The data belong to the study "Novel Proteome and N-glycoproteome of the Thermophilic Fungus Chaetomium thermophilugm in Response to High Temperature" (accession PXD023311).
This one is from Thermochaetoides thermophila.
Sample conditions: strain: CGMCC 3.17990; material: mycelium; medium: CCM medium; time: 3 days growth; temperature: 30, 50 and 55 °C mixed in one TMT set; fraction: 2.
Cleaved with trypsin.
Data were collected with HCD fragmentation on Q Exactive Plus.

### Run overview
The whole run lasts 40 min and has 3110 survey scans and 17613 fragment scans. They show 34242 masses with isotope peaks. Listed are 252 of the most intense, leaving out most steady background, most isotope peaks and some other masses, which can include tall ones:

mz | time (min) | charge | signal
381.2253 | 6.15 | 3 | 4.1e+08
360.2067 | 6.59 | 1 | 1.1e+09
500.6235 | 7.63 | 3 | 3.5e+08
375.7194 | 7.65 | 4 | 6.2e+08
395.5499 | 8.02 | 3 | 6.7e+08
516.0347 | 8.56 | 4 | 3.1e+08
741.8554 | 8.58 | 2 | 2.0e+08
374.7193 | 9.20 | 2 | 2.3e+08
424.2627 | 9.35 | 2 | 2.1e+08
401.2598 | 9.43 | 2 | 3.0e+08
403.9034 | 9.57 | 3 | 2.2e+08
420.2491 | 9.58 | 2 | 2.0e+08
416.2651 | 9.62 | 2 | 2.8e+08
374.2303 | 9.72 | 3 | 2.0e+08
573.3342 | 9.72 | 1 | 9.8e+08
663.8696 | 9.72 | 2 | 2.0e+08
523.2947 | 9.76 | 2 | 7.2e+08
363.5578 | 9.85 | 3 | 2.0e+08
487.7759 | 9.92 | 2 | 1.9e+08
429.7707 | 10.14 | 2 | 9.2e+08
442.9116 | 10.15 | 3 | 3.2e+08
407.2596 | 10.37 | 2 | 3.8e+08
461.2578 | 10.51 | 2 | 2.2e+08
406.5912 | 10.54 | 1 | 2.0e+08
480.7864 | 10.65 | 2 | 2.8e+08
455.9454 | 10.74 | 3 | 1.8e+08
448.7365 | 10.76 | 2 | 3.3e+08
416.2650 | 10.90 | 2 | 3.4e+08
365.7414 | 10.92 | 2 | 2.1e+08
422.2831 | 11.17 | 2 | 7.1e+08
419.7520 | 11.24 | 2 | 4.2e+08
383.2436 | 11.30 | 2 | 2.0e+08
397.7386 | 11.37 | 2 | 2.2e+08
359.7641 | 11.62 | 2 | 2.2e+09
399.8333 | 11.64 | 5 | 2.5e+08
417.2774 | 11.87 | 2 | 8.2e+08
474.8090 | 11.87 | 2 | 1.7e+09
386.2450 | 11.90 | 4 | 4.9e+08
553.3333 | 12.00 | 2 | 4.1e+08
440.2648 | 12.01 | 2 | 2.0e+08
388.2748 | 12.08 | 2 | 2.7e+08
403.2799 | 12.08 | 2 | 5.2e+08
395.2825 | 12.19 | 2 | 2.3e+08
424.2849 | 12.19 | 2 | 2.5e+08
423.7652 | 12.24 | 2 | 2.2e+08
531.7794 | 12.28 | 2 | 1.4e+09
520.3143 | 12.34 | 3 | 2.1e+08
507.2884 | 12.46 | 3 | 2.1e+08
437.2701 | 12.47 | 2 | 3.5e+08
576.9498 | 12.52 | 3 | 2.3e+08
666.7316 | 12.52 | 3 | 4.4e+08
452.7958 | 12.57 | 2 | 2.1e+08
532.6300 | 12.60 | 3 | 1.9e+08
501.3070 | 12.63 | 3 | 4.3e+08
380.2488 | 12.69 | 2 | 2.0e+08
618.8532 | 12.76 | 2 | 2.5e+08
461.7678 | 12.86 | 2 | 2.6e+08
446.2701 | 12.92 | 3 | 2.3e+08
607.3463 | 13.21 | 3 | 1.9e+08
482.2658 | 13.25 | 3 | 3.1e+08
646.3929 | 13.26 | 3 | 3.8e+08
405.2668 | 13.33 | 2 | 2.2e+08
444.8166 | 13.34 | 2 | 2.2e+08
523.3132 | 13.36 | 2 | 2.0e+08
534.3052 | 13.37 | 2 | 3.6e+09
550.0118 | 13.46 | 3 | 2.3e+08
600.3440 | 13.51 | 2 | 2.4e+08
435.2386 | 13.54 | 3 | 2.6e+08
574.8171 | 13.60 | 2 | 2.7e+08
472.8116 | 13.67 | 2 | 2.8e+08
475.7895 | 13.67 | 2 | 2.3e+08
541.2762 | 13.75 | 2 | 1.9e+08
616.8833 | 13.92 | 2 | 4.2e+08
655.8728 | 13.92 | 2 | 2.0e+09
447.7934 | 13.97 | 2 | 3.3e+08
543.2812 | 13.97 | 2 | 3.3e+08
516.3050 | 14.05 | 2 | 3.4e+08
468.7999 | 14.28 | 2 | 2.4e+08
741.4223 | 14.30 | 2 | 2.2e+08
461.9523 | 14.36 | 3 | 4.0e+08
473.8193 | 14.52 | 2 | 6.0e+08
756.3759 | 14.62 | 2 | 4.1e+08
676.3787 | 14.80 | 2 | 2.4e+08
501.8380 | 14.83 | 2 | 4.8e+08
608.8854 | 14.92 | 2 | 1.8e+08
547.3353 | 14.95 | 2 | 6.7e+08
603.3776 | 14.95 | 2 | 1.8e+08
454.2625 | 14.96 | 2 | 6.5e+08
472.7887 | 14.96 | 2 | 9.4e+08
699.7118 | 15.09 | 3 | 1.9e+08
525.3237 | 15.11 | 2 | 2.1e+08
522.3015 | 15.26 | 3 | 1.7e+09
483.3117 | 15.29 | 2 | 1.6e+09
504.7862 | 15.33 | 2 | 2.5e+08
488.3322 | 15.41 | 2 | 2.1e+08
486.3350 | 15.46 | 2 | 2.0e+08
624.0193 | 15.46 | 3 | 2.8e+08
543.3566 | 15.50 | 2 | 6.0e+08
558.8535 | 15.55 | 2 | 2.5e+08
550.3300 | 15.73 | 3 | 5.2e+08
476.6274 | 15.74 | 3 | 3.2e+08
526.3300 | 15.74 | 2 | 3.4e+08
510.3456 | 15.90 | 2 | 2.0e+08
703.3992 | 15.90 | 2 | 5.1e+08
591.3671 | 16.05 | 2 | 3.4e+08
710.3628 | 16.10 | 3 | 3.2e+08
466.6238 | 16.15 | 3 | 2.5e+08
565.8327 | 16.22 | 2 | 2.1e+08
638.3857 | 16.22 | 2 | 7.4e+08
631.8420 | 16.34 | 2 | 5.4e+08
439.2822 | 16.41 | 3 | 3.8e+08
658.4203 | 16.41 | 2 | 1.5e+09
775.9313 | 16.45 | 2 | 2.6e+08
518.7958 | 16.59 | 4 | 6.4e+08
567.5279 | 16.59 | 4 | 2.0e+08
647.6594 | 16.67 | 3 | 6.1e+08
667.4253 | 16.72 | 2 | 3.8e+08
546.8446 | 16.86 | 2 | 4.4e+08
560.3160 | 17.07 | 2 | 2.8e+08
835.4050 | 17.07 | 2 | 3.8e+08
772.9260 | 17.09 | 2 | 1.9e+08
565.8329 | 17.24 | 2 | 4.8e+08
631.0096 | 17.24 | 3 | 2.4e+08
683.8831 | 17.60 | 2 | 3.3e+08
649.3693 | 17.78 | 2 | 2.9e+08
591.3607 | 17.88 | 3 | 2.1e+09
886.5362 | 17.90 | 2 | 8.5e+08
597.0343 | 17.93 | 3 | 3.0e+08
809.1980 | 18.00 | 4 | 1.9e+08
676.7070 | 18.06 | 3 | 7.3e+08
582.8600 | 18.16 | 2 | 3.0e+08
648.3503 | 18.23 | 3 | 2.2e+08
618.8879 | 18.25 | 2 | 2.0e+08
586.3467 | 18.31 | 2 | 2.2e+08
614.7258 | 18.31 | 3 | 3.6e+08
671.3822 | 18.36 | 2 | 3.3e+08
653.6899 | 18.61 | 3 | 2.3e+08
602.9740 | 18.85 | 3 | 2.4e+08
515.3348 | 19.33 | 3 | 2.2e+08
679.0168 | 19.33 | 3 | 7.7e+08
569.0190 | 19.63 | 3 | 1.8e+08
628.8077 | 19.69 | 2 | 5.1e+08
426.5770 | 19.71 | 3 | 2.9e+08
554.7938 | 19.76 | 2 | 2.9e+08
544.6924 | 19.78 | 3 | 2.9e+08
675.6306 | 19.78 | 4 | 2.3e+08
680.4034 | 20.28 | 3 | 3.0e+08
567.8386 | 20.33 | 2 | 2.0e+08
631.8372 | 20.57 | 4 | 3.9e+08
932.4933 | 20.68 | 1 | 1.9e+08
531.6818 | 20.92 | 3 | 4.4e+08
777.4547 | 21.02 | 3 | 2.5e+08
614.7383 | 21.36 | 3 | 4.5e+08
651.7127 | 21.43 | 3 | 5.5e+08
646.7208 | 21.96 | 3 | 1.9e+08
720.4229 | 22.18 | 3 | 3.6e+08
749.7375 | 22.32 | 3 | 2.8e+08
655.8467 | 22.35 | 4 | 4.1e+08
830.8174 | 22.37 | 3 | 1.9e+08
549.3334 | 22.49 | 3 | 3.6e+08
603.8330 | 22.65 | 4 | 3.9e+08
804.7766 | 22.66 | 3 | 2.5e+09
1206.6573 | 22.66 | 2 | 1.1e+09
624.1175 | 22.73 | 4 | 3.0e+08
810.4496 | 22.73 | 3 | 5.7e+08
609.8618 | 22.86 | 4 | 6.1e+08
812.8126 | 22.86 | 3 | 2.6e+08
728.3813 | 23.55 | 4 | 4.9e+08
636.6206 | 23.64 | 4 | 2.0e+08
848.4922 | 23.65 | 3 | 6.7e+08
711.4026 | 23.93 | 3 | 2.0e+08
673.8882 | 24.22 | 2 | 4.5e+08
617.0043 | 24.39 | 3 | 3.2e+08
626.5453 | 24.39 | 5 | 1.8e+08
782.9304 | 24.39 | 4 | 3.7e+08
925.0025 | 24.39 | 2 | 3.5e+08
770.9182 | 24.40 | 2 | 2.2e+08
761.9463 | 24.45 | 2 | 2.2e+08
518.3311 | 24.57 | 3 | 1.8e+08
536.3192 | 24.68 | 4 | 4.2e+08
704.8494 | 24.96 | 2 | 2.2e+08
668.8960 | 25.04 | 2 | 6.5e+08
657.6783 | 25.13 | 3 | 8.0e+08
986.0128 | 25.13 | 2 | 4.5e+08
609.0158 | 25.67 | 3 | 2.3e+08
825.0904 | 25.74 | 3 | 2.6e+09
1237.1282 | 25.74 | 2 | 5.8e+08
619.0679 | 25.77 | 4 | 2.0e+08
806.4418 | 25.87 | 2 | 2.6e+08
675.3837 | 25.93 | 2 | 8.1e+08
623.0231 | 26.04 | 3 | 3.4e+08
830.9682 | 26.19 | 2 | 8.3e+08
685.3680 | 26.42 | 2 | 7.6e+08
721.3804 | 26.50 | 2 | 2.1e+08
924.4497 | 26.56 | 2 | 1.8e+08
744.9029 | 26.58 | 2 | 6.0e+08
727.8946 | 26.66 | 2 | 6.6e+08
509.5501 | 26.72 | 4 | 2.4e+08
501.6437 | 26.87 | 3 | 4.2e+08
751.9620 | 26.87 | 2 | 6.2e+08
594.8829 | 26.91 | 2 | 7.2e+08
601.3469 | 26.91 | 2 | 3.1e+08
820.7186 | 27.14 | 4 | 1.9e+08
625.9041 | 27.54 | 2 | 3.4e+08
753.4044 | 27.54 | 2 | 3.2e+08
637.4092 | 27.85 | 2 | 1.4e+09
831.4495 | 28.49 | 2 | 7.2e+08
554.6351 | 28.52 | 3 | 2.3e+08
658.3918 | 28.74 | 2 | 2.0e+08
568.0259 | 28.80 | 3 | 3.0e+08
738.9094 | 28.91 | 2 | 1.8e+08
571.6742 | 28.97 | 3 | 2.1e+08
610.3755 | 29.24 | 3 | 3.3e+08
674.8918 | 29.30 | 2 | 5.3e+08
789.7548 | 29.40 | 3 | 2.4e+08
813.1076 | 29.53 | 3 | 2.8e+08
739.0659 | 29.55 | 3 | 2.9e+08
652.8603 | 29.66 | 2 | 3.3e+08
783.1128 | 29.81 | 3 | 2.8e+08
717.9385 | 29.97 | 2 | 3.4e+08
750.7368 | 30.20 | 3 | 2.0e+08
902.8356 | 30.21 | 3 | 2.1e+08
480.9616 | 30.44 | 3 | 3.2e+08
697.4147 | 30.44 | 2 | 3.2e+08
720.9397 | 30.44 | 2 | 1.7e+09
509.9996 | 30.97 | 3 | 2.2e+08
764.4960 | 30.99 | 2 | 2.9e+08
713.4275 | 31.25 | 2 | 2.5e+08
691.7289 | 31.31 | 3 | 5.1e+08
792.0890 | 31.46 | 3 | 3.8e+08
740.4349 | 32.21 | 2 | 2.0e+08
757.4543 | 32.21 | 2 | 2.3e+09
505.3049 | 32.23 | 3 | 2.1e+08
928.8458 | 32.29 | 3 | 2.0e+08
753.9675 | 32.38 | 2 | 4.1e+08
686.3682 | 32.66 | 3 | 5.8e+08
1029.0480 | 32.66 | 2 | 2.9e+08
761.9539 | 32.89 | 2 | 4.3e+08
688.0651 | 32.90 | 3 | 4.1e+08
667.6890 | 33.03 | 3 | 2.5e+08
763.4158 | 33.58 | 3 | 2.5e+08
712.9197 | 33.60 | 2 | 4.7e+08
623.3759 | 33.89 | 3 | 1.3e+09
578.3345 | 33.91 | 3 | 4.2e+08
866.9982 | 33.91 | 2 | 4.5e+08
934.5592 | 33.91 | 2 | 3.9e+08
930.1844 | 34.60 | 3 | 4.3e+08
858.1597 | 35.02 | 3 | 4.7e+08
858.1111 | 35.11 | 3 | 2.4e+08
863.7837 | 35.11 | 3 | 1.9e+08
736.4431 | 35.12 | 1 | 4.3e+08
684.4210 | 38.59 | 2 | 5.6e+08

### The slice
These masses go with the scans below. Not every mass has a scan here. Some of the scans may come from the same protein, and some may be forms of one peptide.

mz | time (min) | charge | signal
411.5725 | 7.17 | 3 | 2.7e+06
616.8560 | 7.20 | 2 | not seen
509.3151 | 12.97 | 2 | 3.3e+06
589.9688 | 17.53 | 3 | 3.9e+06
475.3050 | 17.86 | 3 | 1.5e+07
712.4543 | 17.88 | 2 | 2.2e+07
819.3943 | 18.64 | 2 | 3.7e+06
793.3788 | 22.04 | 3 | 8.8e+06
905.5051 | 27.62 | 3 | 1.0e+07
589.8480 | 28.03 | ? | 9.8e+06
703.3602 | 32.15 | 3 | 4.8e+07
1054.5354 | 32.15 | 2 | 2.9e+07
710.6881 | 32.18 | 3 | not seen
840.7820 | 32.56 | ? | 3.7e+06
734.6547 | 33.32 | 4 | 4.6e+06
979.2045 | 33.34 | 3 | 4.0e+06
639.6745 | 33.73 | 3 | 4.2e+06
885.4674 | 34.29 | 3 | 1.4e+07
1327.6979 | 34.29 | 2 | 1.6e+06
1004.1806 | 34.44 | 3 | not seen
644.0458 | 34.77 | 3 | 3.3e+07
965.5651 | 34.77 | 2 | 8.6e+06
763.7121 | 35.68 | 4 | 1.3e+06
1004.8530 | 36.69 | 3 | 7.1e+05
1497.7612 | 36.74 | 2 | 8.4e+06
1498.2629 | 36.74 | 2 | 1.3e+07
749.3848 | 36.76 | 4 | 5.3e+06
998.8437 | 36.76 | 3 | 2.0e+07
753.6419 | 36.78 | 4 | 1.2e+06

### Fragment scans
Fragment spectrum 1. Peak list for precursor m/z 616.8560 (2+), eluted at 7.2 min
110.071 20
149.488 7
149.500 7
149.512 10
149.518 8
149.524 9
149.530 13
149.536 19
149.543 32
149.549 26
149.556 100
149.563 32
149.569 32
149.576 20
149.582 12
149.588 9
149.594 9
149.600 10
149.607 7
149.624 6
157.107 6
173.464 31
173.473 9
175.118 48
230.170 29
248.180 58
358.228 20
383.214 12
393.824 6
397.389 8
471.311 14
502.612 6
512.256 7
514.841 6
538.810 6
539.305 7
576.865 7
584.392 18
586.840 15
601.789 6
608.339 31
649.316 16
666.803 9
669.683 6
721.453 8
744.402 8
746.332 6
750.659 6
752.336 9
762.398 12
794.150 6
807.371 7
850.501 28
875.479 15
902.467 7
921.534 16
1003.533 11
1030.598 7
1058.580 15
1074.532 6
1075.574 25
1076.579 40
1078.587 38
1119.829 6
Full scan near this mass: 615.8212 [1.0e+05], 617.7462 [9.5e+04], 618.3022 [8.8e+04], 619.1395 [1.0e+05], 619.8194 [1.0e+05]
Hits:
1. (+229.16)-QIIHEAHR (almost certain)
Source protein: 5'-3' exoribonuclease 1 (CTHT_0028500, G0S7R0, Chaetomium thermophilum)
Annotated peaks: y1 at 175.118, y3 at 383.214, y4 at 512.256, y5 at 649.316, y6 at 762.398, y7 at 875.479, b1 at 358.228, b2 at 471.311, b3 at 584.392, b4 at 721.453, b5 at 850.501, b6 at 921.534, y1-H2O at 157.107, prec-NH3++ at 608.339, immonium H at 110.071, cleaved tag at 230.170

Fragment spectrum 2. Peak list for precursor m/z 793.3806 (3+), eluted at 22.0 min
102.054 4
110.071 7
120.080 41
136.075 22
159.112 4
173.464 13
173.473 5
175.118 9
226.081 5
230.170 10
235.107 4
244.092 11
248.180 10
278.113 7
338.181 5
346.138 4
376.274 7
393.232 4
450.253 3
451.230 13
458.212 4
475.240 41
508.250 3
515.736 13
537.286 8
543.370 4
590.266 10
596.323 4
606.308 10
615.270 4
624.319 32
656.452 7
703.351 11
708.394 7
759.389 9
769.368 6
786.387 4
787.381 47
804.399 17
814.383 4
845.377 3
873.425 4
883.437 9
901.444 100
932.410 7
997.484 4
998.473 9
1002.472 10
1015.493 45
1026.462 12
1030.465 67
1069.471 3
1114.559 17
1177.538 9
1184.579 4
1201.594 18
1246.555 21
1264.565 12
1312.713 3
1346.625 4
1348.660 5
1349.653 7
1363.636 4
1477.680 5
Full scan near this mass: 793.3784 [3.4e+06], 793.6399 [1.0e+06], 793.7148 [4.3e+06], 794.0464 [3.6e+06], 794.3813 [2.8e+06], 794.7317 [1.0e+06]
Hits:
1. (+229.16)-YGSSYNEFSVNPTLDHYR (almost certain)
Source protein: DUF2433 domain-containing protein (CTHT_0043510, G0S8V0, Chaetomium thermophilum)
Annotated peaks: y1 at 175.118, y2 at 338.181, y3 at 475.240, y4 at 590.266, y5 at 703.351, y6 at 804.399, y7 at 901.444, y7++ at 451.230, y8 at 1015.493, y8++ at 508.250, y9 at 1114.559, y10 at 1201.594, y11 at 1348.660, b1 at 393.232, b2 at 450.253, b3 at 537.286, b4 at 624.319, b5 at 787.381, b7 at 1030.465, b8 at 1177.538, b9 at 1264.565, b10 at 1363.636, b11 at 1477.680, y3-NH3 at 458.212, y6-H2O at 786.387, y7-H2O at 883.437, y8-H2O at 997.484, y8-NH3 at 998.473, b4-H2O at 606.308, b5-H2O at 769.368, b9-H2O at 1246.555, a4 at 596.323, a5 at 759.389, a7 at 1002.472, internal NE-H2O at 226.081, internal FS at 235.107, internal NE at 244.092, internal YN at 278.113, immonium E at 102.054, immonium H at 110.071, immonium F at 120.080, immonium Y at 136.075, cleaved tag at 230.170, y11 iso1 at 1349.653

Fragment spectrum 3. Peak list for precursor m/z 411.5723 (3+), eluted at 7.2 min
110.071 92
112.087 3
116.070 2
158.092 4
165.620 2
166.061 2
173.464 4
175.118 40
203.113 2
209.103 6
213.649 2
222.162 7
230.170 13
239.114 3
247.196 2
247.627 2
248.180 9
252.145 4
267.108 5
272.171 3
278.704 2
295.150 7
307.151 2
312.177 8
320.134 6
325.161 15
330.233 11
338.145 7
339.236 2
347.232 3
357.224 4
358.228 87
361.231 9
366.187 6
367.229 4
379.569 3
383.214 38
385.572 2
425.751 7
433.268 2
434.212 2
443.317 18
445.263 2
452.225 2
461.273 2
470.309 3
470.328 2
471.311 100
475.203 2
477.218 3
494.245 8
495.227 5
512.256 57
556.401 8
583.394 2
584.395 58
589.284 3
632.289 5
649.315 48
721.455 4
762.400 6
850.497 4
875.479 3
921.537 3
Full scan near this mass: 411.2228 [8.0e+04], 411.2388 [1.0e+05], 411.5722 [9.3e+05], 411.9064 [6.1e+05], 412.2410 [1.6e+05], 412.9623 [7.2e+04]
Same neutral mass as scan 1, in a different charge state and at about the same time. Recurring here: scan 1's b5, b6, y1, y3, y4, y5, y6 and y7.
Hits:
1. (+229.16)-QIIHEAHR (almost certain)
Source protein: 5'-3' exoribonuclease 1 (CTHT_0028500, G0S7R0, Chaetomium thermophilum)
Annotated peaks: y1 at 175.118, y2 at 312.177, y3 at 383.214, y4 at 512.256, y5 at 649.315, y5++ at 325.161, y6 at 762.400, y7 at 875.479, b1 at 358.228, b2 at 471.311, b3 at 584.395, b4 at 721.455, b4++ at 361.231, b5 at 850.497, b5++ at 425.751, b6 at 921.537, b6++ at 461.273, y1-NH3 at 158.092, y2-NH3 at 295.150, y3-NH3 at 366.187, y4-H2O at 494.245, y4-NH3 at 495.227, y4-H2O++ at 247.627, y5-NH3 at 632.289, a1 at 330.233, a2 at 443.317, a3 at 556.401, internal AH at 209.103, internal HE-CO at 239.114, internal HE at 267.108, internal HEA-H2O at 320.134, internal HEA at 338.145, internal HEAH at 475.203, immonium H at 110.071, immonium R-NH3 at 112.087, cleaved tag at 230.170

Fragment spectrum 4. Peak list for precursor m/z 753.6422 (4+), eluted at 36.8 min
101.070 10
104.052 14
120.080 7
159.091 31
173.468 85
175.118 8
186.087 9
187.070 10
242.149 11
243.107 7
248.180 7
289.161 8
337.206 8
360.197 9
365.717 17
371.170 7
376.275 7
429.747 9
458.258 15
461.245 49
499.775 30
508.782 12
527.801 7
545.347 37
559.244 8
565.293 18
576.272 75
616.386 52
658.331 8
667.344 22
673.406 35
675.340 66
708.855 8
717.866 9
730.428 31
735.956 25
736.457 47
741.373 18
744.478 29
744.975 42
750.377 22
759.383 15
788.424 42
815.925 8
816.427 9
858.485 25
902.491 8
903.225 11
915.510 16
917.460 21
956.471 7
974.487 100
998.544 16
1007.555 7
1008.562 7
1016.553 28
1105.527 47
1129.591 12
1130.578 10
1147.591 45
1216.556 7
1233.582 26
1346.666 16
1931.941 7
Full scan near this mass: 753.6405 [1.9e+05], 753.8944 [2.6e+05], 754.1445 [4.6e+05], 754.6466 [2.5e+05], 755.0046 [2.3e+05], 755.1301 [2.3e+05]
Hits:
1. (+229.16)-TTIAGGQGTMW(+15.99)TTLLQMGELVDTANR as its M+1 isotope (more likely than not)
2. (+229.16)-TTIAGGQGTM(+15.99)WTTLLQMGELVDTANR as its M+1 isotope (less likely)
Source protein: DUF2433 domain-containing protein (CTHT_0043510, G0S8V0, Chaetomium thermophilum)
Annotated peaks for the first candidate: y1 at 175.118, y2 at 289.161, y3 at 360.197, y4 at 461.245, y5 at 576.272, y6 at 675.340, y7 at 788.424, y8 at 917.460, y9 at 974.487, y10 at 1105.527, y11 at 1233.582, y12 at 1346.666, b3 at 545.347, b4 at 616.386, b5 at 673.406, b6 at 730.428, b7 at 858.485, b8 at 915.510, b9 at 1016.553, b10 at 1147.591, y5-NH3 at 559.244, y9-H2O at 956.471, y11-NH3 at 1216.556, b9-H2O at 998.544, b10-H2O at 1129.591, internal GQ at 186.087, internal GE at 187.070, internal LQ at 242.149, internal GGQ at 243.107, immonium Q at 101.070, immonium M at 104.052, immonium W at 159.091

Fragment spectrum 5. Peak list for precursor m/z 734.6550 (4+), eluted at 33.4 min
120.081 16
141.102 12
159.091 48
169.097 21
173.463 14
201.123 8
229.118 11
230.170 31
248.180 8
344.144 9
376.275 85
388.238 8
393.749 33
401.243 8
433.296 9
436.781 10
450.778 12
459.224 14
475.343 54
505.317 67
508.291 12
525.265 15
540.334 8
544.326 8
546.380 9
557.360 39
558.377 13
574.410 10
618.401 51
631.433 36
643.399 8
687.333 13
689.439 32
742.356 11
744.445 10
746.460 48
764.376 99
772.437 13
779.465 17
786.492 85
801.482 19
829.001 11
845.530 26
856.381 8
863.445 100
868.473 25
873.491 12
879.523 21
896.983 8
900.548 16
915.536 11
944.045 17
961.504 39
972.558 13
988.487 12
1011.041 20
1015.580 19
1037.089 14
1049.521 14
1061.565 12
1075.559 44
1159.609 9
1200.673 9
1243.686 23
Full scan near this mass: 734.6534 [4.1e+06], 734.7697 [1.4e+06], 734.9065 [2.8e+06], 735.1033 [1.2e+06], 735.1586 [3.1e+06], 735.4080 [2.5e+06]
Hits:
1. (+229.16)-ASFNDVWETVK(+229.16)GEVEPAIEK(+229.16) (almost certain)
Source protein: DUF2433 domain-containing protein (CTHT_0043510, G0S8V0, Chaetomium thermophilum)
Annotated peaks: y1 at 376.275, y2 at 505.317, y3 at 618.401, y4 at 689.439, y5 at 786.492, y5++ at 393.749, y6 at 915.536, y9 at 1200.673, y10++ at 779.465, y11++ at 829.001, y12++ at 879.523, y13++ at 944.045, y14++ at 1037.089, b2 at 388.238, b5 at 764.376, b6 at 863.445, b7 at 1049.521, b11++ at 868.473, b12++ at 896.983, b13++ at 961.504, b14++ at 1011.041, b15++ at 1075.559, b17++ at 1159.609, internal PA-CO at 141.102, internal PA at 169.097, internal TV at 201.123, internal EV at 229.118, internal K(+229.16)GE at 544.326, internal TVK(+229.16) at 558.377, internal VK(+229.16)GE at 643.399, immonium F at 120.081, immonium W at 159.091, cleaved tag at 230.170

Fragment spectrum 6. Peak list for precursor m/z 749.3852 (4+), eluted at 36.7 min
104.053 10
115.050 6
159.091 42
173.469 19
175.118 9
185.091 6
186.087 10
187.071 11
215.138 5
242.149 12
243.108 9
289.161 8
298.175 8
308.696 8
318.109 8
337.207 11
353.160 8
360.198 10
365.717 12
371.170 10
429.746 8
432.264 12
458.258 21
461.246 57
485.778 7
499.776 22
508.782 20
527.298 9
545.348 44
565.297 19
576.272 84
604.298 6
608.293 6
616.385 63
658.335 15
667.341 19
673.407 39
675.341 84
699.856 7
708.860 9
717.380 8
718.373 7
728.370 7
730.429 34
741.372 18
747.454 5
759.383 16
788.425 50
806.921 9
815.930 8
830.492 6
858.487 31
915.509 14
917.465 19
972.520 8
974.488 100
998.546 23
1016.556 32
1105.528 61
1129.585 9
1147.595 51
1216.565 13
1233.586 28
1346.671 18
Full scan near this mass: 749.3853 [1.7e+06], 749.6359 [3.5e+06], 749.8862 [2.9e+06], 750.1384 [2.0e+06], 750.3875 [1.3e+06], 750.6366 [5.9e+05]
Hits:
1. (+229.16)-TTIAGGQGTMWTTLLQMGELVDTANR (almost certain)
Source protein: DUF2433 domain-containing protein (CTHT_0043510, G0S8V0, Chaetomium thermophilum)
Annotated peaks: y1 at 175.118, y2 at 289.161, y3 at 360.198, y4 at 461.246, y5 at 576.272, y6 at 675.341, y7 at 788.425, y8 at 917.465, y9 at 974.488, y10 at 1105.528, y11 at 1233.586, y12 at 1346.671, b2 at 432.264, b3 at 545.348, b4 at 616.385, b5 at 673.407, b6 at 730.429, b7 at 858.487, b8 at 915.509, b9 at 1016.556, b10 at 1147.595, y11-NH3 at 1216.565, y11-H2O++ at 608.293, b9-H2O at 998.546, b10-H2O at 1129.585, a7 at 830.492, internal GG at 115.050, internal GQ at 186.087, internal GE at 187.071, internal TI at 215.138, internal LQ at 242.149, internal GGQ at 243.108, internal MGE at 318.109, immonium M at 104.053, immonium W at 159.091

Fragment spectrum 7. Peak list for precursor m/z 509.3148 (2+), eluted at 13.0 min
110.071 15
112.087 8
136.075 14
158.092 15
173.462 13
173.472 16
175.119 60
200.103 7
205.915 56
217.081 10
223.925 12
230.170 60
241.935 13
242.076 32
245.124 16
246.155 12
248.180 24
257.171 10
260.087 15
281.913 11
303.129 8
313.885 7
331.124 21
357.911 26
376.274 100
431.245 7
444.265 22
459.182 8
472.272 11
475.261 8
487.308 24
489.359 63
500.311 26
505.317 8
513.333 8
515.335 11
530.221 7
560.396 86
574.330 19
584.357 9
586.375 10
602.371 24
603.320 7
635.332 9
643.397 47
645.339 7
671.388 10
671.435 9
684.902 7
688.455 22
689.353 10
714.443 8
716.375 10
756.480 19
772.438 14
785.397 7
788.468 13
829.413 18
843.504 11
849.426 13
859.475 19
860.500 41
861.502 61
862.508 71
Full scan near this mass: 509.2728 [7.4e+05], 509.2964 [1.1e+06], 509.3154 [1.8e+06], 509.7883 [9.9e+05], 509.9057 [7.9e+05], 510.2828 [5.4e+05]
Hits:
1. (+229.16)-GTVVGISR (almost certain)
Source protein: 5'-3' exoribonuclease 1 (CTHT_0028500, G0S7R0, Chaetomium thermophilum)
Annotated peaks: y1 at 175.119, b3 at 487.308, b4 at 586.375, b5 at 643.397, b6 at 756.480, b7 at 843.504, y1-NH3 at 158.092, y2-NH3 at 245.124, prec-H2O++ at 500.311, immonium R-NH3 at 112.087, cleaved tag at 230.170

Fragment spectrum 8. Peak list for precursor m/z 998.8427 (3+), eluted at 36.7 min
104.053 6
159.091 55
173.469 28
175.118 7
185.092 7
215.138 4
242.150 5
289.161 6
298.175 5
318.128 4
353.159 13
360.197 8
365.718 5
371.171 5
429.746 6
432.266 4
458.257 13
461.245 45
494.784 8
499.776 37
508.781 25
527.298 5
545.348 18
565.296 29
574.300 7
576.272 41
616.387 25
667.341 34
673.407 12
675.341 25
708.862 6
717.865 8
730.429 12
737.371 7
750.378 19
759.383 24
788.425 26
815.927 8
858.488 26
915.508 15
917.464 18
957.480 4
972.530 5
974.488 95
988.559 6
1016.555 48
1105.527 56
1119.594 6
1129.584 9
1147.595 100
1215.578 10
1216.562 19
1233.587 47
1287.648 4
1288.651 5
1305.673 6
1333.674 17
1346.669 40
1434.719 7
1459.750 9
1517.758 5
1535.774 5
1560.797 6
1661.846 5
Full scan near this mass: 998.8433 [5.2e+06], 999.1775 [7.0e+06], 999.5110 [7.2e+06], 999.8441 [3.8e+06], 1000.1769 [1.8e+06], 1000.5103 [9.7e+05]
Same neutral mass as scan 6, at another charge and at about the same time. Recurring here: scan 6's y5, y6, y7, y8, y9, y10, y11 and y12.
Hits:
1. (+229.16)-TTIAGGQGTMWTTLLQMGELVDTANR (almost certain)
Source protein: DUF2433 domain-containing protein (CTHT_0043510, G0S8V0, Chaetomium thermophilum)
Annotated peaks: y1 at 175.118, y2 at 289.161, y3 at 360.197, y4 at 461.245, y5 at 576.272, y6 at 675.341, y7 at 788.425, y8 at 917.464, y9 at 974.488, y10 at 1105.527, y11 at 1233.587, y12 at 1346.669, y13 at 1459.750, y14 at 1560.797, y15 at 1661.846, b2 at 432.266, b3 at 545.348, b4 at 616.387, b5 at 673.407, b6 at 730.429, b7 at 858.488, b8 at 915.508, b9 at 1016.555, b10 at 1147.595, b11 at 1333.674, b12 at 1434.719, b13 at 1535.774, y11-H2O at 1215.578, y11-NH3 at 1216.562, b10-H2O at 1129.584, b13-H2O at 1517.758, a9 at 988.559, a10 at 1119.594, a11 at 1305.673, internal TI at 215.138, internal LQ at 242.150, internal MW at 318.128, immonium M at 104.053, immonium W at 159.091

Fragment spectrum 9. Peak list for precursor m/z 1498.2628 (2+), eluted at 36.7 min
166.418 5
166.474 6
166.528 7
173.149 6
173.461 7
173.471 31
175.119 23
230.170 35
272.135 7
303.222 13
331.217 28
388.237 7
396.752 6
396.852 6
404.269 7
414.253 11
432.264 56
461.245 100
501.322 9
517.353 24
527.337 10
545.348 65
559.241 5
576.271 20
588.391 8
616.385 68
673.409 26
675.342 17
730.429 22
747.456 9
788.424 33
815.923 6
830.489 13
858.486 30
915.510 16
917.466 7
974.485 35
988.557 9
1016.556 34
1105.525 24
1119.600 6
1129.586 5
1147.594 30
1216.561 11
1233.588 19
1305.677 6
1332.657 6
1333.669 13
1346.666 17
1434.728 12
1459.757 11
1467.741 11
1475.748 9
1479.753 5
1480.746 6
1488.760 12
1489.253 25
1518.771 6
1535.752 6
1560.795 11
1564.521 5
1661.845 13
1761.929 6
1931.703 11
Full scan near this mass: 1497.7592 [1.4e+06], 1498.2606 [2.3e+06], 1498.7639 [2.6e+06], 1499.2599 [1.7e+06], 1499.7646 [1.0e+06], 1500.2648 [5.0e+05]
Hits:
1. (+229.16)-TTIAGGQGTMWTTLLQMGELVDTANR as its M+1 isotope (almost certain)
Source protein: DUF2433 domain-containing protein (CTHT_0043510, G0S8V0, Chaetomium thermophilum)
Annotated peaks: y1 at 175.119, y4 at 461.245, y5 at 576.271, y6 at 675.342, y7 at 788.424, y8 at 917.466, y9 at 974.485, y10 at 1105.525, y11 at 1233.588, y12 at 1346.666, y13 at 1459.757, y14 at 1560.795, y15 at 1661.845, y25++ at 1332.657, b1 at 331.217, b2 at 432.264, b3 at 545.348, b4 at 616.385, b5 at 673.409, b6 at 730.429, b7 at 858.486, b8 at 915.510, b9 at 1016.556, b10 at 1147.594, b11 at 1333.669, b12 at 1434.728, b13 at 1535.752, b15 at 1761.929, y2-NH3 at 272.135, y5-NH3 at 559.241, y11-NH3 at 1216.561, b2-H2O at 414.253, b3-H2O at 527.337, b10-H2O at 1129.586, a1 at 303.222, a2 at 404.269, a3 at 517.353, a4 at 588.391, a7 at 830.489, a9 at 988.557, a10 at 1119.600, a11 at 1305.677, prec-H2O++ at 1488.760, prec-NH3++ at 1489.253, cleaved tag at 230.170

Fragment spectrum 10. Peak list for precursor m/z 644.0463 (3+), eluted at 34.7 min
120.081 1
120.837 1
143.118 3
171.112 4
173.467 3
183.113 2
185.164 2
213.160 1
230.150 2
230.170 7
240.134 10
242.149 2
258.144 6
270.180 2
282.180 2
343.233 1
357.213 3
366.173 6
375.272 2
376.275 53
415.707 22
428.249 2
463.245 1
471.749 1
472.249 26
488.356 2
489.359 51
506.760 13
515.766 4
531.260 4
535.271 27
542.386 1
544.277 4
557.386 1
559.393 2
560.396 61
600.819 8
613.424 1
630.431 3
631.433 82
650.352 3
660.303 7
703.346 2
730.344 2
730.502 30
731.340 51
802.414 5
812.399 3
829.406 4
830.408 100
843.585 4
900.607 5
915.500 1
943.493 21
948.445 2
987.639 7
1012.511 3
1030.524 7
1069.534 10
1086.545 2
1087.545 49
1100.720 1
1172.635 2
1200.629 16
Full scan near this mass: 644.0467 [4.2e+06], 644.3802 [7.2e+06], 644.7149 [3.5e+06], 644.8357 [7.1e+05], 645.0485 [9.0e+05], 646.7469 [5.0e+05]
Hits:
1. (+229.16)-EGDEAVISGLVAALK(+229.16) (almost certain)
Source protein: Enoyl reductase (ER) domain-containing protein (CTHT_0017840, G0S2N2, Chaetomium thermophilum)
Annotated peaks: y1 at 376.275, y2 at 489.359, y3 at 560.396, y4 at 631.433, y5 at 730.502, y6 at 843.585, y7 at 900.607, y8 at 987.639, y9 at 1100.720, b3 at 531.260, b4 at 660.303, b5 at 731.340, b6 at 830.408, b7 at 943.493, b8 at 1030.524, b9 at 1087.545, b10 at 1200.629, y3-H2O at 542.386, y4-H2O at 613.424, b6-H2O at 812.399, b8-H2O at 1012.511, b9-H2O at 1069.534, a5 at 703.346, a6 at 802.414, a7 at 915.500, a10 at 1172.635, internal AV-CO at 143.118, internal AV at 171.112, internal VI-CO at 185.164, internal VI at 213.160, internal ISG-H2O at 240.134, internal VAA at 242.149, internal ISG at 258.144, internal GLV at 270.180, internal VISG at 357.213, cleaved tag at 230.170

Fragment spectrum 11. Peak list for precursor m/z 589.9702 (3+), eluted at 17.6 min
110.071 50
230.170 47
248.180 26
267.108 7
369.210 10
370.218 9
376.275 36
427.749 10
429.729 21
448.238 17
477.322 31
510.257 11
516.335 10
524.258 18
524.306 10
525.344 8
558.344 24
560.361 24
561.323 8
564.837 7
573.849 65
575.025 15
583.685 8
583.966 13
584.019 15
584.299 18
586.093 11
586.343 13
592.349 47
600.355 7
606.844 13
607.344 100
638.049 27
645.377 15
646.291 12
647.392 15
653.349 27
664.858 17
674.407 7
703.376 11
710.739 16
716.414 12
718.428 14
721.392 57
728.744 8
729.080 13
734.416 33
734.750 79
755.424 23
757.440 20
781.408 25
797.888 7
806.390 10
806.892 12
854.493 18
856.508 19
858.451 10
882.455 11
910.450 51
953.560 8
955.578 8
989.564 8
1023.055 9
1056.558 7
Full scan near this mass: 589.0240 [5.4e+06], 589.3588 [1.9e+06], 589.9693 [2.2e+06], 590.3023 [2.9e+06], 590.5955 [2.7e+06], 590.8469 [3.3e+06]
Hits:
1. (+229.16)-FFEQEHEDTK(+229.16) (almost certain)
Source protein: 5'-3' exoribonuclease 1 (CTHT_0028500, G0S7R0, Chaetomium thermophilum)
Annotated peaks: y1 at 376.275, y2 at 477.322, y3 at 592.349, y4 at 721.392, y5 at 858.451, y5++ at 429.729, b2 at 524.306, b3 at 653.349, b4 at 781.408, b5 at 910.450, b6++ at 524.258, b8++ at 646.291, y4-H2O at 703.376, a5 at 882.455, prec-H2O+++ at 583.966, prec-NH3+++ at 584.299, immonium H at 110.071, cleaved tag at 230.170

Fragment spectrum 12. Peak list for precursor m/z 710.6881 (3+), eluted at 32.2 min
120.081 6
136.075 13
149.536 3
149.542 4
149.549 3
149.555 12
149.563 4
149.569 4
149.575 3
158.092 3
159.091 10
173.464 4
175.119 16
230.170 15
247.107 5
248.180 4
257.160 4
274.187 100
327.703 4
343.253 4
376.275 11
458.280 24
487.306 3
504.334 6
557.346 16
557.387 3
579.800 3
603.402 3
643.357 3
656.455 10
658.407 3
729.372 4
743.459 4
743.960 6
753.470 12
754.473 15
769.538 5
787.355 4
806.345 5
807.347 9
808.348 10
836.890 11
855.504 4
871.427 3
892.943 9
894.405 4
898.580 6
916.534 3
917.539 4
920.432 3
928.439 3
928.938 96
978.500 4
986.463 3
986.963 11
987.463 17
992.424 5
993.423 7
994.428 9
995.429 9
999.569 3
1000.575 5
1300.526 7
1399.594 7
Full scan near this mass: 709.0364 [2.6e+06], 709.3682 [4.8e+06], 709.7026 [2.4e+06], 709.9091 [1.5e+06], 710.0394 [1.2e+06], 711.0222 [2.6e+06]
Hits: not identified

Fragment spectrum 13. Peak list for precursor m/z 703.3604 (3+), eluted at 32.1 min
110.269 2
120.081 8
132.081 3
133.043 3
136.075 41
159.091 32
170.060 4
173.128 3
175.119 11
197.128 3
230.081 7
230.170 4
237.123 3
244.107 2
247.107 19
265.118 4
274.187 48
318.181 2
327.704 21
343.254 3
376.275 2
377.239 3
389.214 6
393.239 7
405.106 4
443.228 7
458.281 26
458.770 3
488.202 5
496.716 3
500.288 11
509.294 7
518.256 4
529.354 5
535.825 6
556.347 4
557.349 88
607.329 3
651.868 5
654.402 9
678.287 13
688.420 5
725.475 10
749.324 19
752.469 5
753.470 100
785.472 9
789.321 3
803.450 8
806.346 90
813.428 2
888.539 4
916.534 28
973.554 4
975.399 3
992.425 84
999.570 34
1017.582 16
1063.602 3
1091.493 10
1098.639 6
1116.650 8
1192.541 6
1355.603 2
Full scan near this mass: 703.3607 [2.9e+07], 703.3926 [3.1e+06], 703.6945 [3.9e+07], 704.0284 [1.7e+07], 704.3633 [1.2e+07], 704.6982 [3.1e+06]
Hits:
1. (+229.16)-LDVPVYTVWGAC(+57.02)EDVR (almost certain)
Source protein: DUF2433 domain-containing protein (CTHT_0043510, G0S8V0, Chaetomium thermophilum)
Annotated peaks: y1 at 175.119, y2 at 274.187, y3 at 389.214, y4 at 518.256, y5 at 678.287, y6 at 749.324, y7 at 806.346, y8 at 992.425, y8++ at 496.716, y9 at 1091.493, y10 at 1192.541, y11 at 1355.603, b1 at 343.254, b2 at 458.281, b3 at 557.349, b4 at 654.402, b5 at 753.470, b6 at 916.534, b7 at 1017.582, b8 at 1116.650, y7-NH3 at 789.321, y8-NH3 at 975.399, y8-NH3++ at 488.202, b7-H2O at 999.570, b8-H2O at 1098.639, a3 at 529.354, a5 at 725.475, a6 at 888.539, internal VP at 197.128, internal YT-CO at 237.123, internal WG at 244.107, internal YT-H2O at 247.107, internal YT at 265.118, internal C(+57.02)ED at 405.106, immonium C(cam) at 133.043, immonium Y at 136.075, immonium W at 159.091, cleaved tag at 230.170
Likely co-fragmented peptide: (+229.16)-FETPVLFVC(+57.02)PPTNK(+229.16) (3+), giving y1 at 376.275, b3 at 607.329, y4 at 688.420, y5 at 785.472, b5 at 803.450, b7 at 1063.602

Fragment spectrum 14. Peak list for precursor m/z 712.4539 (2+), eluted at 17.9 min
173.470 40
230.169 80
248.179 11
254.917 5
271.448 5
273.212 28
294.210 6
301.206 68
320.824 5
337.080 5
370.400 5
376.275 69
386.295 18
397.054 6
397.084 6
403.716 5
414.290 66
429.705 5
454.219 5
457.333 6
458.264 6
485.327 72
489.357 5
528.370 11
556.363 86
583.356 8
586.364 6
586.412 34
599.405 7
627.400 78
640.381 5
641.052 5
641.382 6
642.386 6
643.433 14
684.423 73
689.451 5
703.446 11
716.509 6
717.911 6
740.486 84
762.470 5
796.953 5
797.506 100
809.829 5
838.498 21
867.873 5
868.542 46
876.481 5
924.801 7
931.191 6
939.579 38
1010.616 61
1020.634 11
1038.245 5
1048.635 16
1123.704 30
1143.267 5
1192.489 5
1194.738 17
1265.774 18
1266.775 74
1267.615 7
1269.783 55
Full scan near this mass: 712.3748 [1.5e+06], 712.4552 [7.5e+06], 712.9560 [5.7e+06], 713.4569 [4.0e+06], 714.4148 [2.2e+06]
Hits:
1. (+229.16)-AIAAAGPGPIK(+229.16) (almost certain)
Source protein: DUF2433 domain-containing protein (CTHT_0043510, G0S8V0, Chaetomium thermophilum)
Annotated peaks: y1 at 376.275, y2 at 489.357, y3 at 586.412, y4 at 643.433, y5 at 740.486, y6 at 797.506, y7 at 868.542, y8 at 939.579, y9 at 1010.616, y10 at 1123.704, b1 at 301.206, b2 at 414.290, b3 at 485.327, b4 at 556.363, b5 at 627.400, b6 at 684.423, b8 at 838.498, b10 at 1048.635, a1 at 273.212, a2 at 386.295, a3 at 457.333, a4 at 528.370, a5 at 599.405, a10 at 1020.634, prec-H2O++ at 703.446, cleaved tag at 230.169

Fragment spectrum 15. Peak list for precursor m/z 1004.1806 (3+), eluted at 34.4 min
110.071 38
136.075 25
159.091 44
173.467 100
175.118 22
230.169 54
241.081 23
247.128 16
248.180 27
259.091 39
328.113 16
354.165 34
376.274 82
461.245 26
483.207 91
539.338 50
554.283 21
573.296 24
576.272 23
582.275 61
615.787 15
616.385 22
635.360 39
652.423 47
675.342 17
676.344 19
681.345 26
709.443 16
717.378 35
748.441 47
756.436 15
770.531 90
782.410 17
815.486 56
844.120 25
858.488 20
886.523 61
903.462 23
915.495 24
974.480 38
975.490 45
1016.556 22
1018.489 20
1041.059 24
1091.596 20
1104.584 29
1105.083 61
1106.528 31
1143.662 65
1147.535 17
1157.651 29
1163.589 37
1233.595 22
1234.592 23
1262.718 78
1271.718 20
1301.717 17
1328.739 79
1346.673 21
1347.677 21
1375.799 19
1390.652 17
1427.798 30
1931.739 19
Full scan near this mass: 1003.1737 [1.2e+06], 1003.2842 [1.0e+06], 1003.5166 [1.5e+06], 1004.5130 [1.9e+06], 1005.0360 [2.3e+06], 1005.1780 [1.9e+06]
Against scan 6, the neutral mass is about 16.01 Da heavier. The peaks in common include scan 6's b9, y1, y4, y5, y6, y9, y11 and y12. Shifted by that mass: scan 6's b10 to 1163.589.
Hits:
1. (+229.16)-TTIAGGQGTM(+15.99)WTTLLQMGELVDTANR (highly likely)
Source protein: DUF2433 domain-containing protein (CTHT_0043510, G0S8V0, Chaetomium thermophilum)
Annotated peaks: y1 at 175.118, y4 at 461.245, y5 at 576.272, y6 at 675.342, y9 at 974.480, y11 at 1233.595, y12 at 1346.673, b4 at 616.385, b7 at 858.488, b9 at 1016.556, b10 at 1163.589, immonium W at 159.091, cleaved tag at 230.169, y9 iso1 at 975.490, y11 iso1 at 1234.592, y12 iso1 at 1347.677

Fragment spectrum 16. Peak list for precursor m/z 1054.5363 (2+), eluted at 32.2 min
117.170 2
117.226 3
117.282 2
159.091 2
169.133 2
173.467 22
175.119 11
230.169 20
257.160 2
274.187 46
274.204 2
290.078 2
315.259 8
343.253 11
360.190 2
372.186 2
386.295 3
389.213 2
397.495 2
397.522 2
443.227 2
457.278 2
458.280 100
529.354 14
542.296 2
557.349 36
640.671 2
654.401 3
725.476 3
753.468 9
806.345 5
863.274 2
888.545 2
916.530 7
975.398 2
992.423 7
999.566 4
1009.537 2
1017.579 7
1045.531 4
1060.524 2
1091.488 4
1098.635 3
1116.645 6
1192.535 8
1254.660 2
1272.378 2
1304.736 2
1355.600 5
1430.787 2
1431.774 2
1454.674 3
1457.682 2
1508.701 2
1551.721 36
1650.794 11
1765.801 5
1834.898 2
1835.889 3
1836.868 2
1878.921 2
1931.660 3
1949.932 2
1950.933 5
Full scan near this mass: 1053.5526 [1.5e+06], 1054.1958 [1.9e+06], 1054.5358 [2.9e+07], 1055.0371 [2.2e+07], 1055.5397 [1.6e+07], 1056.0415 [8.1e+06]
Same neutral mass as scan 13, at another charge and at about the same time. Shared peaks include scan 13's y1, y2, y3, y7, y8, y9, y10 and y11.
Hits:
1. (+229.16)-LDVPVYTVWGAC(+57.02)EDVR (almost certain)
Source protein: DUF2433 domain-containing protein (CTHT_0043510, G0S8V0, Chaetomium thermophilum)
Annotated peaks: y1 at 175.119, y2 at 274.187, y3 at 389.213, y7 at 806.345, y8 at 992.423, y9 at 1091.488, y10 at 1192.535, y11 at 1355.600, y12 at 1454.674, y13 at 1551.721, y14 at 1650.794, y15 at 1765.801, b1 at 343.253, b2 at 458.280, b3 at 557.349, b4 at 654.401, b5 at 753.468, b6 at 916.530, b7 at 1017.579, b8 at 1116.645, b11 at 1430.787, b14 at 1834.898, y2-NH3 at 257.160, y3-NH3 at 372.186, y8-NH3 at 975.398, b7-H2O at 999.566, b8-H2O at 1098.635, a1 at 315.259, a3 at 529.354, a5 at 725.476, prec-H2O++ at 1045.531, internal C(+57.02)E at 290.078, internal PVY at 360.190, immonium W at 159.091, cleaved tag at 230.169, b14 iso1 at 1835.889

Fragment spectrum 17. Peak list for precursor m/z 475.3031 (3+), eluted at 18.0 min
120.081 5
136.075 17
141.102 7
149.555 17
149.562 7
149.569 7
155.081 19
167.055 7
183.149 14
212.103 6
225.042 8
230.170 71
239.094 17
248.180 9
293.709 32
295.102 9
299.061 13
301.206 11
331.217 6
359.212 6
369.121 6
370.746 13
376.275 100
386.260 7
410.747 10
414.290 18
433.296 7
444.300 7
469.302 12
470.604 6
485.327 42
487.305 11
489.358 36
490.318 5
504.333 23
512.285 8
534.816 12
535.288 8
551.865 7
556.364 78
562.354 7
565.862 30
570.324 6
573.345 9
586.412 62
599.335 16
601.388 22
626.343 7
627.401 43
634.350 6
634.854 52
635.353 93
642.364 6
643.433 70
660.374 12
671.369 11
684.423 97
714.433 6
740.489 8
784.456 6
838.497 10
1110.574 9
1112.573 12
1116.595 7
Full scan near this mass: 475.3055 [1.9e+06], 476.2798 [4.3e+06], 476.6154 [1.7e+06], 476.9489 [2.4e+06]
Same neutral mass as scan 14, in a different charge state and at about the same time. Shared peaks include that scan's b5, b6, b8, y1, y2, y3, y4 and y5.
Hits:
1. (+229.16)-AIAAAGPGPIK(+229.16) (almost certain)
Source protein: DUF2433 domain-containing protein (CTHT_0043510, G0S8V0, Chaetomium thermophilum)
Annotated peaks: y1 at 376.275, y2 at 489.358, y3 at 586.412, y3++ at 293.709, y4 at 643.433, y5 at 740.489, y5++ at 370.746, y10++ at 562.354, b1 at 301.206, b2 at 414.290, b3 at 485.327, b4 at 556.364, b5 at 627.401, b6 at 684.423, b8 at 838.497, prec-H2O+++ at 469.302, internal GP at 155.081, internal GPG at 212.103, cleaved tag at 230.170

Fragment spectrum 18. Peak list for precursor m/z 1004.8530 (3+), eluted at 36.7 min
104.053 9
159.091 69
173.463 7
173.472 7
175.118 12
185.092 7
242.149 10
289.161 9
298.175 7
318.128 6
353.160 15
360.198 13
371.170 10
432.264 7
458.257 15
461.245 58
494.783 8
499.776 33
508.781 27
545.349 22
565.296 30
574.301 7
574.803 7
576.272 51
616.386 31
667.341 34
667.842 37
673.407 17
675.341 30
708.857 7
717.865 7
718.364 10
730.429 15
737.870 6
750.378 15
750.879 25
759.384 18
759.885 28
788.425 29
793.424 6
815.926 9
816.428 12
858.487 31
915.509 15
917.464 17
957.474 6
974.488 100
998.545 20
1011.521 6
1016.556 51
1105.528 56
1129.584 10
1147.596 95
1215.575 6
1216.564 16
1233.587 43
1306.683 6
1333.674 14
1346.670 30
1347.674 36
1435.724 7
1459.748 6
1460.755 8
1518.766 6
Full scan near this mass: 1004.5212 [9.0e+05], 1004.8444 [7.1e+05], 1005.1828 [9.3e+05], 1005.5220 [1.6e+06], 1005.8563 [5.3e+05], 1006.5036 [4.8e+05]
Hits:
1. (+229.16)-TTIAGGQGTMW(+15.99)TTLLQMGELVDTANR as its M+2 isotope (highly likely)
Source protein: DUF2433 domain-containing protein (CTHT_0043510, G0S8V0, Chaetomium thermophilum)
Annotated peaks: y1 at 175.118, y2 at 289.161, y3 at 360.198, y4 at 461.245, y5 at 576.272, y6 at 675.341, y7 at 788.425, y8 at 917.464, y9 at 974.488, y10 at 1105.528, y11 at 1233.587, y12 at 1346.670, y13 at 1459.748, b2 at 432.264, b3 at 545.349, b4 at 616.386, b5 at 673.407, b6 at 730.429, b7 at 858.487, b8 at 915.509, b9 at 1016.556, b10 at 1147.596, y11-H2O at 1215.575, y11-NH3 at 1216.564, b9-H2O at 998.545, b10-H2O at 1129.584, internal LQ at 242.149, immonium M at 104.053, immonium W at 159.091, y12 iso1 at 1347.674, y13 iso1 at 1460.755

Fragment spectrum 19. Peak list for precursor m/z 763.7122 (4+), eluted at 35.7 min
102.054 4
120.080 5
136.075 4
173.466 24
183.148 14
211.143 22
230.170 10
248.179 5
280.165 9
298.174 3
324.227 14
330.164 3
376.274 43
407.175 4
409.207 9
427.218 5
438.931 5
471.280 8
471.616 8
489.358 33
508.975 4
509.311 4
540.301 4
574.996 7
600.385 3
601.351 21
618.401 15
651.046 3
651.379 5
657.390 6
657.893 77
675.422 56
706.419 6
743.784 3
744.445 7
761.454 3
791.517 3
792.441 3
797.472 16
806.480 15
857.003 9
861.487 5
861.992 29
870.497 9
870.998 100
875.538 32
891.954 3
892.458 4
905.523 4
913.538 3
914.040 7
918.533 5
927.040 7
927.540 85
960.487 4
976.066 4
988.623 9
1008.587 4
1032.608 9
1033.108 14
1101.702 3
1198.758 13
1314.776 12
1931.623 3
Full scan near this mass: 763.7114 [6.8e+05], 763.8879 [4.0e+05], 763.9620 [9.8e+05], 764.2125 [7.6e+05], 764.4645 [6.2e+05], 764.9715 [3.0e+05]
Hits:
1. (+229.16)-GK(+229.16)FPPSELPLSELPLLLSGELK(+229.16) (almost certain)
Source protein: DUF2433 domain-containing protein (CTHT_0043510, G0S8V0, Chaetomium thermophilum)
Annotated peaks: y1 at 376.274, y2 at 489.358, y3 at 618.401, y4 at 675.422, y6 at 875.538, y7 at 988.623, y8 at 1101.702, y9 at 1198.758, b3 at 791.517, b7++ at 601.351, b8 at 1314.776, b8++ at 657.893, b9++ at 706.419, b11++ at 806.480, b12++ at 870.998, b13++ at 927.540, b14++ at 976.066, b15++ at 1032.608, y3-H2O at 600.385, y5-H2O at 744.445, b11-H2O++ at 797.472, b12-H2O++ at 861.992, b13-H2O++ at 918.533, internal LP-CO at 183.148, internal LP at 211.143, internal PLS-H2O at 280.165, internal PLS at 298.174, internal LPL at 324.227, internal SEL at 330.164, internal PSEL at 427.218, internal PLSEL at 540.301, immonium E at 102.054, immonium F at 120.080, cleaved tag at 230.170, b15++ iso1 at 1033.108

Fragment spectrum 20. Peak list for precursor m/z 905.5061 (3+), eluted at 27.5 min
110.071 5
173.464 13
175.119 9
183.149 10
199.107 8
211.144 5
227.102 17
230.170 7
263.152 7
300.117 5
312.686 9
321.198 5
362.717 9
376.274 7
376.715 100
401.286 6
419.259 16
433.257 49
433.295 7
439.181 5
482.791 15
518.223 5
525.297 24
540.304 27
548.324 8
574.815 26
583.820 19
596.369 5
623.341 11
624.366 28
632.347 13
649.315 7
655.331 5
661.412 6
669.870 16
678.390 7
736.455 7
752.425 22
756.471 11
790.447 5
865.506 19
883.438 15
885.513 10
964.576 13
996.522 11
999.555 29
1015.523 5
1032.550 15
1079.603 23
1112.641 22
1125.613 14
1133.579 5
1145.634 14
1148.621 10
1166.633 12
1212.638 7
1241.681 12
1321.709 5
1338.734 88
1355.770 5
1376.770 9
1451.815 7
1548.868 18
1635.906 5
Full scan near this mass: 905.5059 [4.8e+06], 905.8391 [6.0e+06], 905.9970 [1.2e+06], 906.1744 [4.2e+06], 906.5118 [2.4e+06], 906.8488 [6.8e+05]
Hits:
1. (+229.16)-GTHVQIVDSPLPEINENQLLIR (almost certain)
Source protein: Enoyl reductase (ER) domain-containing protein (CTHT_0017840, G0S2N2, Chaetomium thermophilum)
Annotated peaks: y1 at 175.119, y3 at 401.286, y6 at 756.471, y7 at 885.513, y8 at 999.555, y9 at 1112.641, y10 at 1241.681, y11 at 1338.734, y11++ at 669.870, y12 at 1451.815, y13 at 1548.868, y14 at 1635.906, b3 at 525.297, b3++ at 263.152, b4 at 624.366, b4++ at 312.686, b5 at 752.425, b5++ at 376.715, b6 at 865.506, b6++ at 433.257, b7 at 964.576, b7++ at 482.791, b8 at 1079.603, b8++ at 540.304, b9 at 1166.633, b9++ at 583.820, b10++ at 632.347, b11 at 1376.770, y11-NH3 at 1321.709, b9-H2O at 1148.621, b9-H2O++ at 574.815, b10-H2O++ at 623.341, a4 at 596.369, internal PL-CO at 183.149, internal PE-CO at 199.107, internal PL at 211.144, internal PE at 227.102, internal DSP at 300.117, immonium H at 110.071, cleaved tag at 230.170
Likely co-fragmented peptide: (+229.16)-YFDVEIHGPSQSPYEGGVFK(+229.16) (3+), giving y1 at 376.274, b3 at 655.331, y5 at 736.455, b5 at 883.438, b6 at 996.522, y8 at 1125.613, b7 at 1133.579, y9 at 1212.638

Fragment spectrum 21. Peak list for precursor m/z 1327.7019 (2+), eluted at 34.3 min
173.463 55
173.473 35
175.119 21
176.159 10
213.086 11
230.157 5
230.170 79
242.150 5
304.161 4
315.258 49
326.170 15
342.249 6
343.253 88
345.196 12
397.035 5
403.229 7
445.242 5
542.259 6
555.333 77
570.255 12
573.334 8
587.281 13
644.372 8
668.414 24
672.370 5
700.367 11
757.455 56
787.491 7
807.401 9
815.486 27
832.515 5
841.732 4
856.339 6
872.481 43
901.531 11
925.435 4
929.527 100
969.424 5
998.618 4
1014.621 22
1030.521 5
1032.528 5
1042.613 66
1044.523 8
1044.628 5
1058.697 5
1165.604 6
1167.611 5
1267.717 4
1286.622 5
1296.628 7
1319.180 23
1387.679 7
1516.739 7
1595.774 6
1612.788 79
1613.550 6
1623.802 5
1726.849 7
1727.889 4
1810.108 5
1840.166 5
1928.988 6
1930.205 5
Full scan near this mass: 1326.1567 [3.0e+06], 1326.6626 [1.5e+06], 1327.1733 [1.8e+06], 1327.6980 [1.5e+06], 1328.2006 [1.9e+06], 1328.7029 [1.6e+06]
Hits:
1. (+229.16)-LPDLFNIPGATNQGDDIAGIVER (almost certain)
Source protein: Enoyl reductase (ER) domain-containing protein (CTHT_0017840, G0S2N2, Chaetomium thermophilum)
Annotated peaks: y1 at 175.119, y2 at 304.161, y3 at 403.229, y5 at 573.334, y6 at 644.372, y7 at 757.455, y8 at 872.481, y10 at 1044.523, y12 at 1286.622, y13 at 1387.679, y16 at 1612.788, b1 at 343.253, b3 at 555.333, b4 at 668.414, b5 at 815.486, b6 at 929.527, b7 at 1042.613, b10 at 1267.717, y16-NH3 at 1595.774, a1 at 315.258, a5 at 787.491, a6 at 901.531, a7 at 1014.621, prec-NH3++ at 1319.180, internal PD at 213.086, internal IAG at 242.150, internal PDL at 326.170, internal PDLFN at 587.281, internal PDLFNI at 700.367, cleaved tag at 230.170

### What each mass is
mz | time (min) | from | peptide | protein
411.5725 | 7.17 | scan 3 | (+229.16)-QIIHEAHR | 5'-3' exoribonuclease 1 (G0S7R0)
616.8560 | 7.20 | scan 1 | (+229.16)-QIIHEAHR | 5'-3' exoribonuclease 1 (G0S7R0)
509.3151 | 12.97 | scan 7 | (+229.16)-GTVVGISR | 5'-3' exoribonuclease 1 (G0S7R0)
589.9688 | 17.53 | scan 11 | (+229.16)-FFEQEHEDTK(+229.16) | 5'-3' exoribonuclease 1 (G0S7R0)
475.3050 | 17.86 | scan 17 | (+229.16)-AIAAAGPGPIK(+229.16) | DUF2433 domain-containing protein (G0S8V0)
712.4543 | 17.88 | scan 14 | (+229.16)-AIAAAGPGPIK(+229.16) | DUF2433 domain-containing protein (G0S8V0)
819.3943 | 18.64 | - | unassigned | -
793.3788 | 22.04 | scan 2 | (+229.16)-YGSSYNEFSVNPTLDHYR | DUF2433 domain-containing protein (G0S8V0)
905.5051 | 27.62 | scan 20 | (+229.16)-GTHVQIVDSPLPEINENQLLIR | Enoyl reductase (ER) domain-containing protein (G0S2N2)
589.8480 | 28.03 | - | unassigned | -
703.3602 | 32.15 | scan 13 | (+229.16)-LDVPVYTVWGAC(+57.02)EDVR | DUF2433 domain-containing protein (G0S8V0)
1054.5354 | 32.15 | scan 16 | (+229.16)-LDVPVYTVWGAC(+57.02)EDVR | DUF2433 domain-containing protein (G0S8V0)
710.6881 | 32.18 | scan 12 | unassigned | -
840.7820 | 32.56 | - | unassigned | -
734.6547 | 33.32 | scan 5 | (+229.16)-ASFNDVWETVK(+229.16)GEVEPAIEK(+229.16) | DUF2433 domain-containing protein (G0S8V0)
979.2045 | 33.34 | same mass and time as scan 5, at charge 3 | (+229.16)-ASFNDVWETVK(+229.16)GEVEPAIEK(+229.16) | DUF2433 domain-containing protein (G0S8V0)
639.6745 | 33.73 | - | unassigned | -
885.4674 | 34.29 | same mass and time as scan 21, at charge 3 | (+229.16)-LPDLFNIPGATNQGDDIAGIVER | Enoyl reductase (ER) domain-containing protein (G0S2N2)
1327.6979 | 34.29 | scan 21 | (+229.16)-LPDLFNIPGATNQGDDIAGIVER | Enoyl reductase (ER) domain-containing protein (G0S2N2)
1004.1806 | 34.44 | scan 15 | (+229.16)-TTIAGGQGTM(+15.99)WTTLLQMGELVDTANR | DUF2433 domain-containing protein (G0S8V0)
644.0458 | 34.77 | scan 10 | (+229.16)-EGDEAVISGLVAALK(+229.16) | Enoyl reductase (ER) domain-containing protein (G0S2N2)
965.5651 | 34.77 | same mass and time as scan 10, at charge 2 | (+229.16)-EGDEAVISGLVAALK(+229.16) | Enoyl reductase (ER) domain-containing protein (G0S2N2)
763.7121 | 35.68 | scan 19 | (+229.16)-GK(+229.16)FPPSELPLSELPLLLSGELK(+229.16) | DUF2433 domain-containing protein (G0S8V0)
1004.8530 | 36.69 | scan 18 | (+229.16)-TTIAGGQGTMW(+15.99)TTLLQMGELVDTANR as its M+2 isotope | DUF2433 domain-containing protein (G0S8V0)
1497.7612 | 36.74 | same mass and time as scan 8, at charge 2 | (+229.16)-TTIAGGQGTMWTTLLQMGELVDTANR | DUF2433 domain-containing protein (G0S8V0)
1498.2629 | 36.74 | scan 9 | (+229.16)-TTIAGGQGTMWTTLLQMGELVDTANR as its M+1 isotope | DUF2433 domain-containing protein (G0S8V0)
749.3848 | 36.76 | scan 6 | (+229.16)-TTIAGGQGTMWTTLLQMGELVDTANR | DUF2433 domain-containing protein (G0S8V0)
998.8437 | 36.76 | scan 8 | (+229.16)-TTIAGGQGTMWTTLLQMGELVDTANR | DUF2433 domain-containing protein (G0S8V0)
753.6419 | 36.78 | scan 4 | (+229.16)-TTIAGGQGTMW(+15.99)TTLLQMGELVDTANR as its M+1 isotope (site uncertain) | DUF2433 domain-containing protein (G0S8V0)

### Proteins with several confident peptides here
- Scans 1, 3, 7 and 11: 3 peptides of 5'-3' exoribonuclease 1 (CTHT_0028500, G0S7R0, Chaetomium thermophilum). These scans cover residues 352-361, 961-968 and 1177-1184 of its 1461 residues.
- Scans 2, 4, 5, 6, 8, 9, 13, 14, 15, 16, 17, 18 and 19: 6 peptides of DUF2433 domain-containing protein (CTHT_0043510, G0S8V0, Chaetomium thermophilum). These scans cover residues 209-257, 312-337, 380-397 and 405-424 of its 803 residues.
- Scans 10, 20 and 21: 3 peptides of Enoyl reductase (ER) domain-containing protein (CTHT_0017840, G0S2N2, Chaetomium thermophilum). These scans cover residues 9-30, 43-65 and 193-207 of its 345 residues.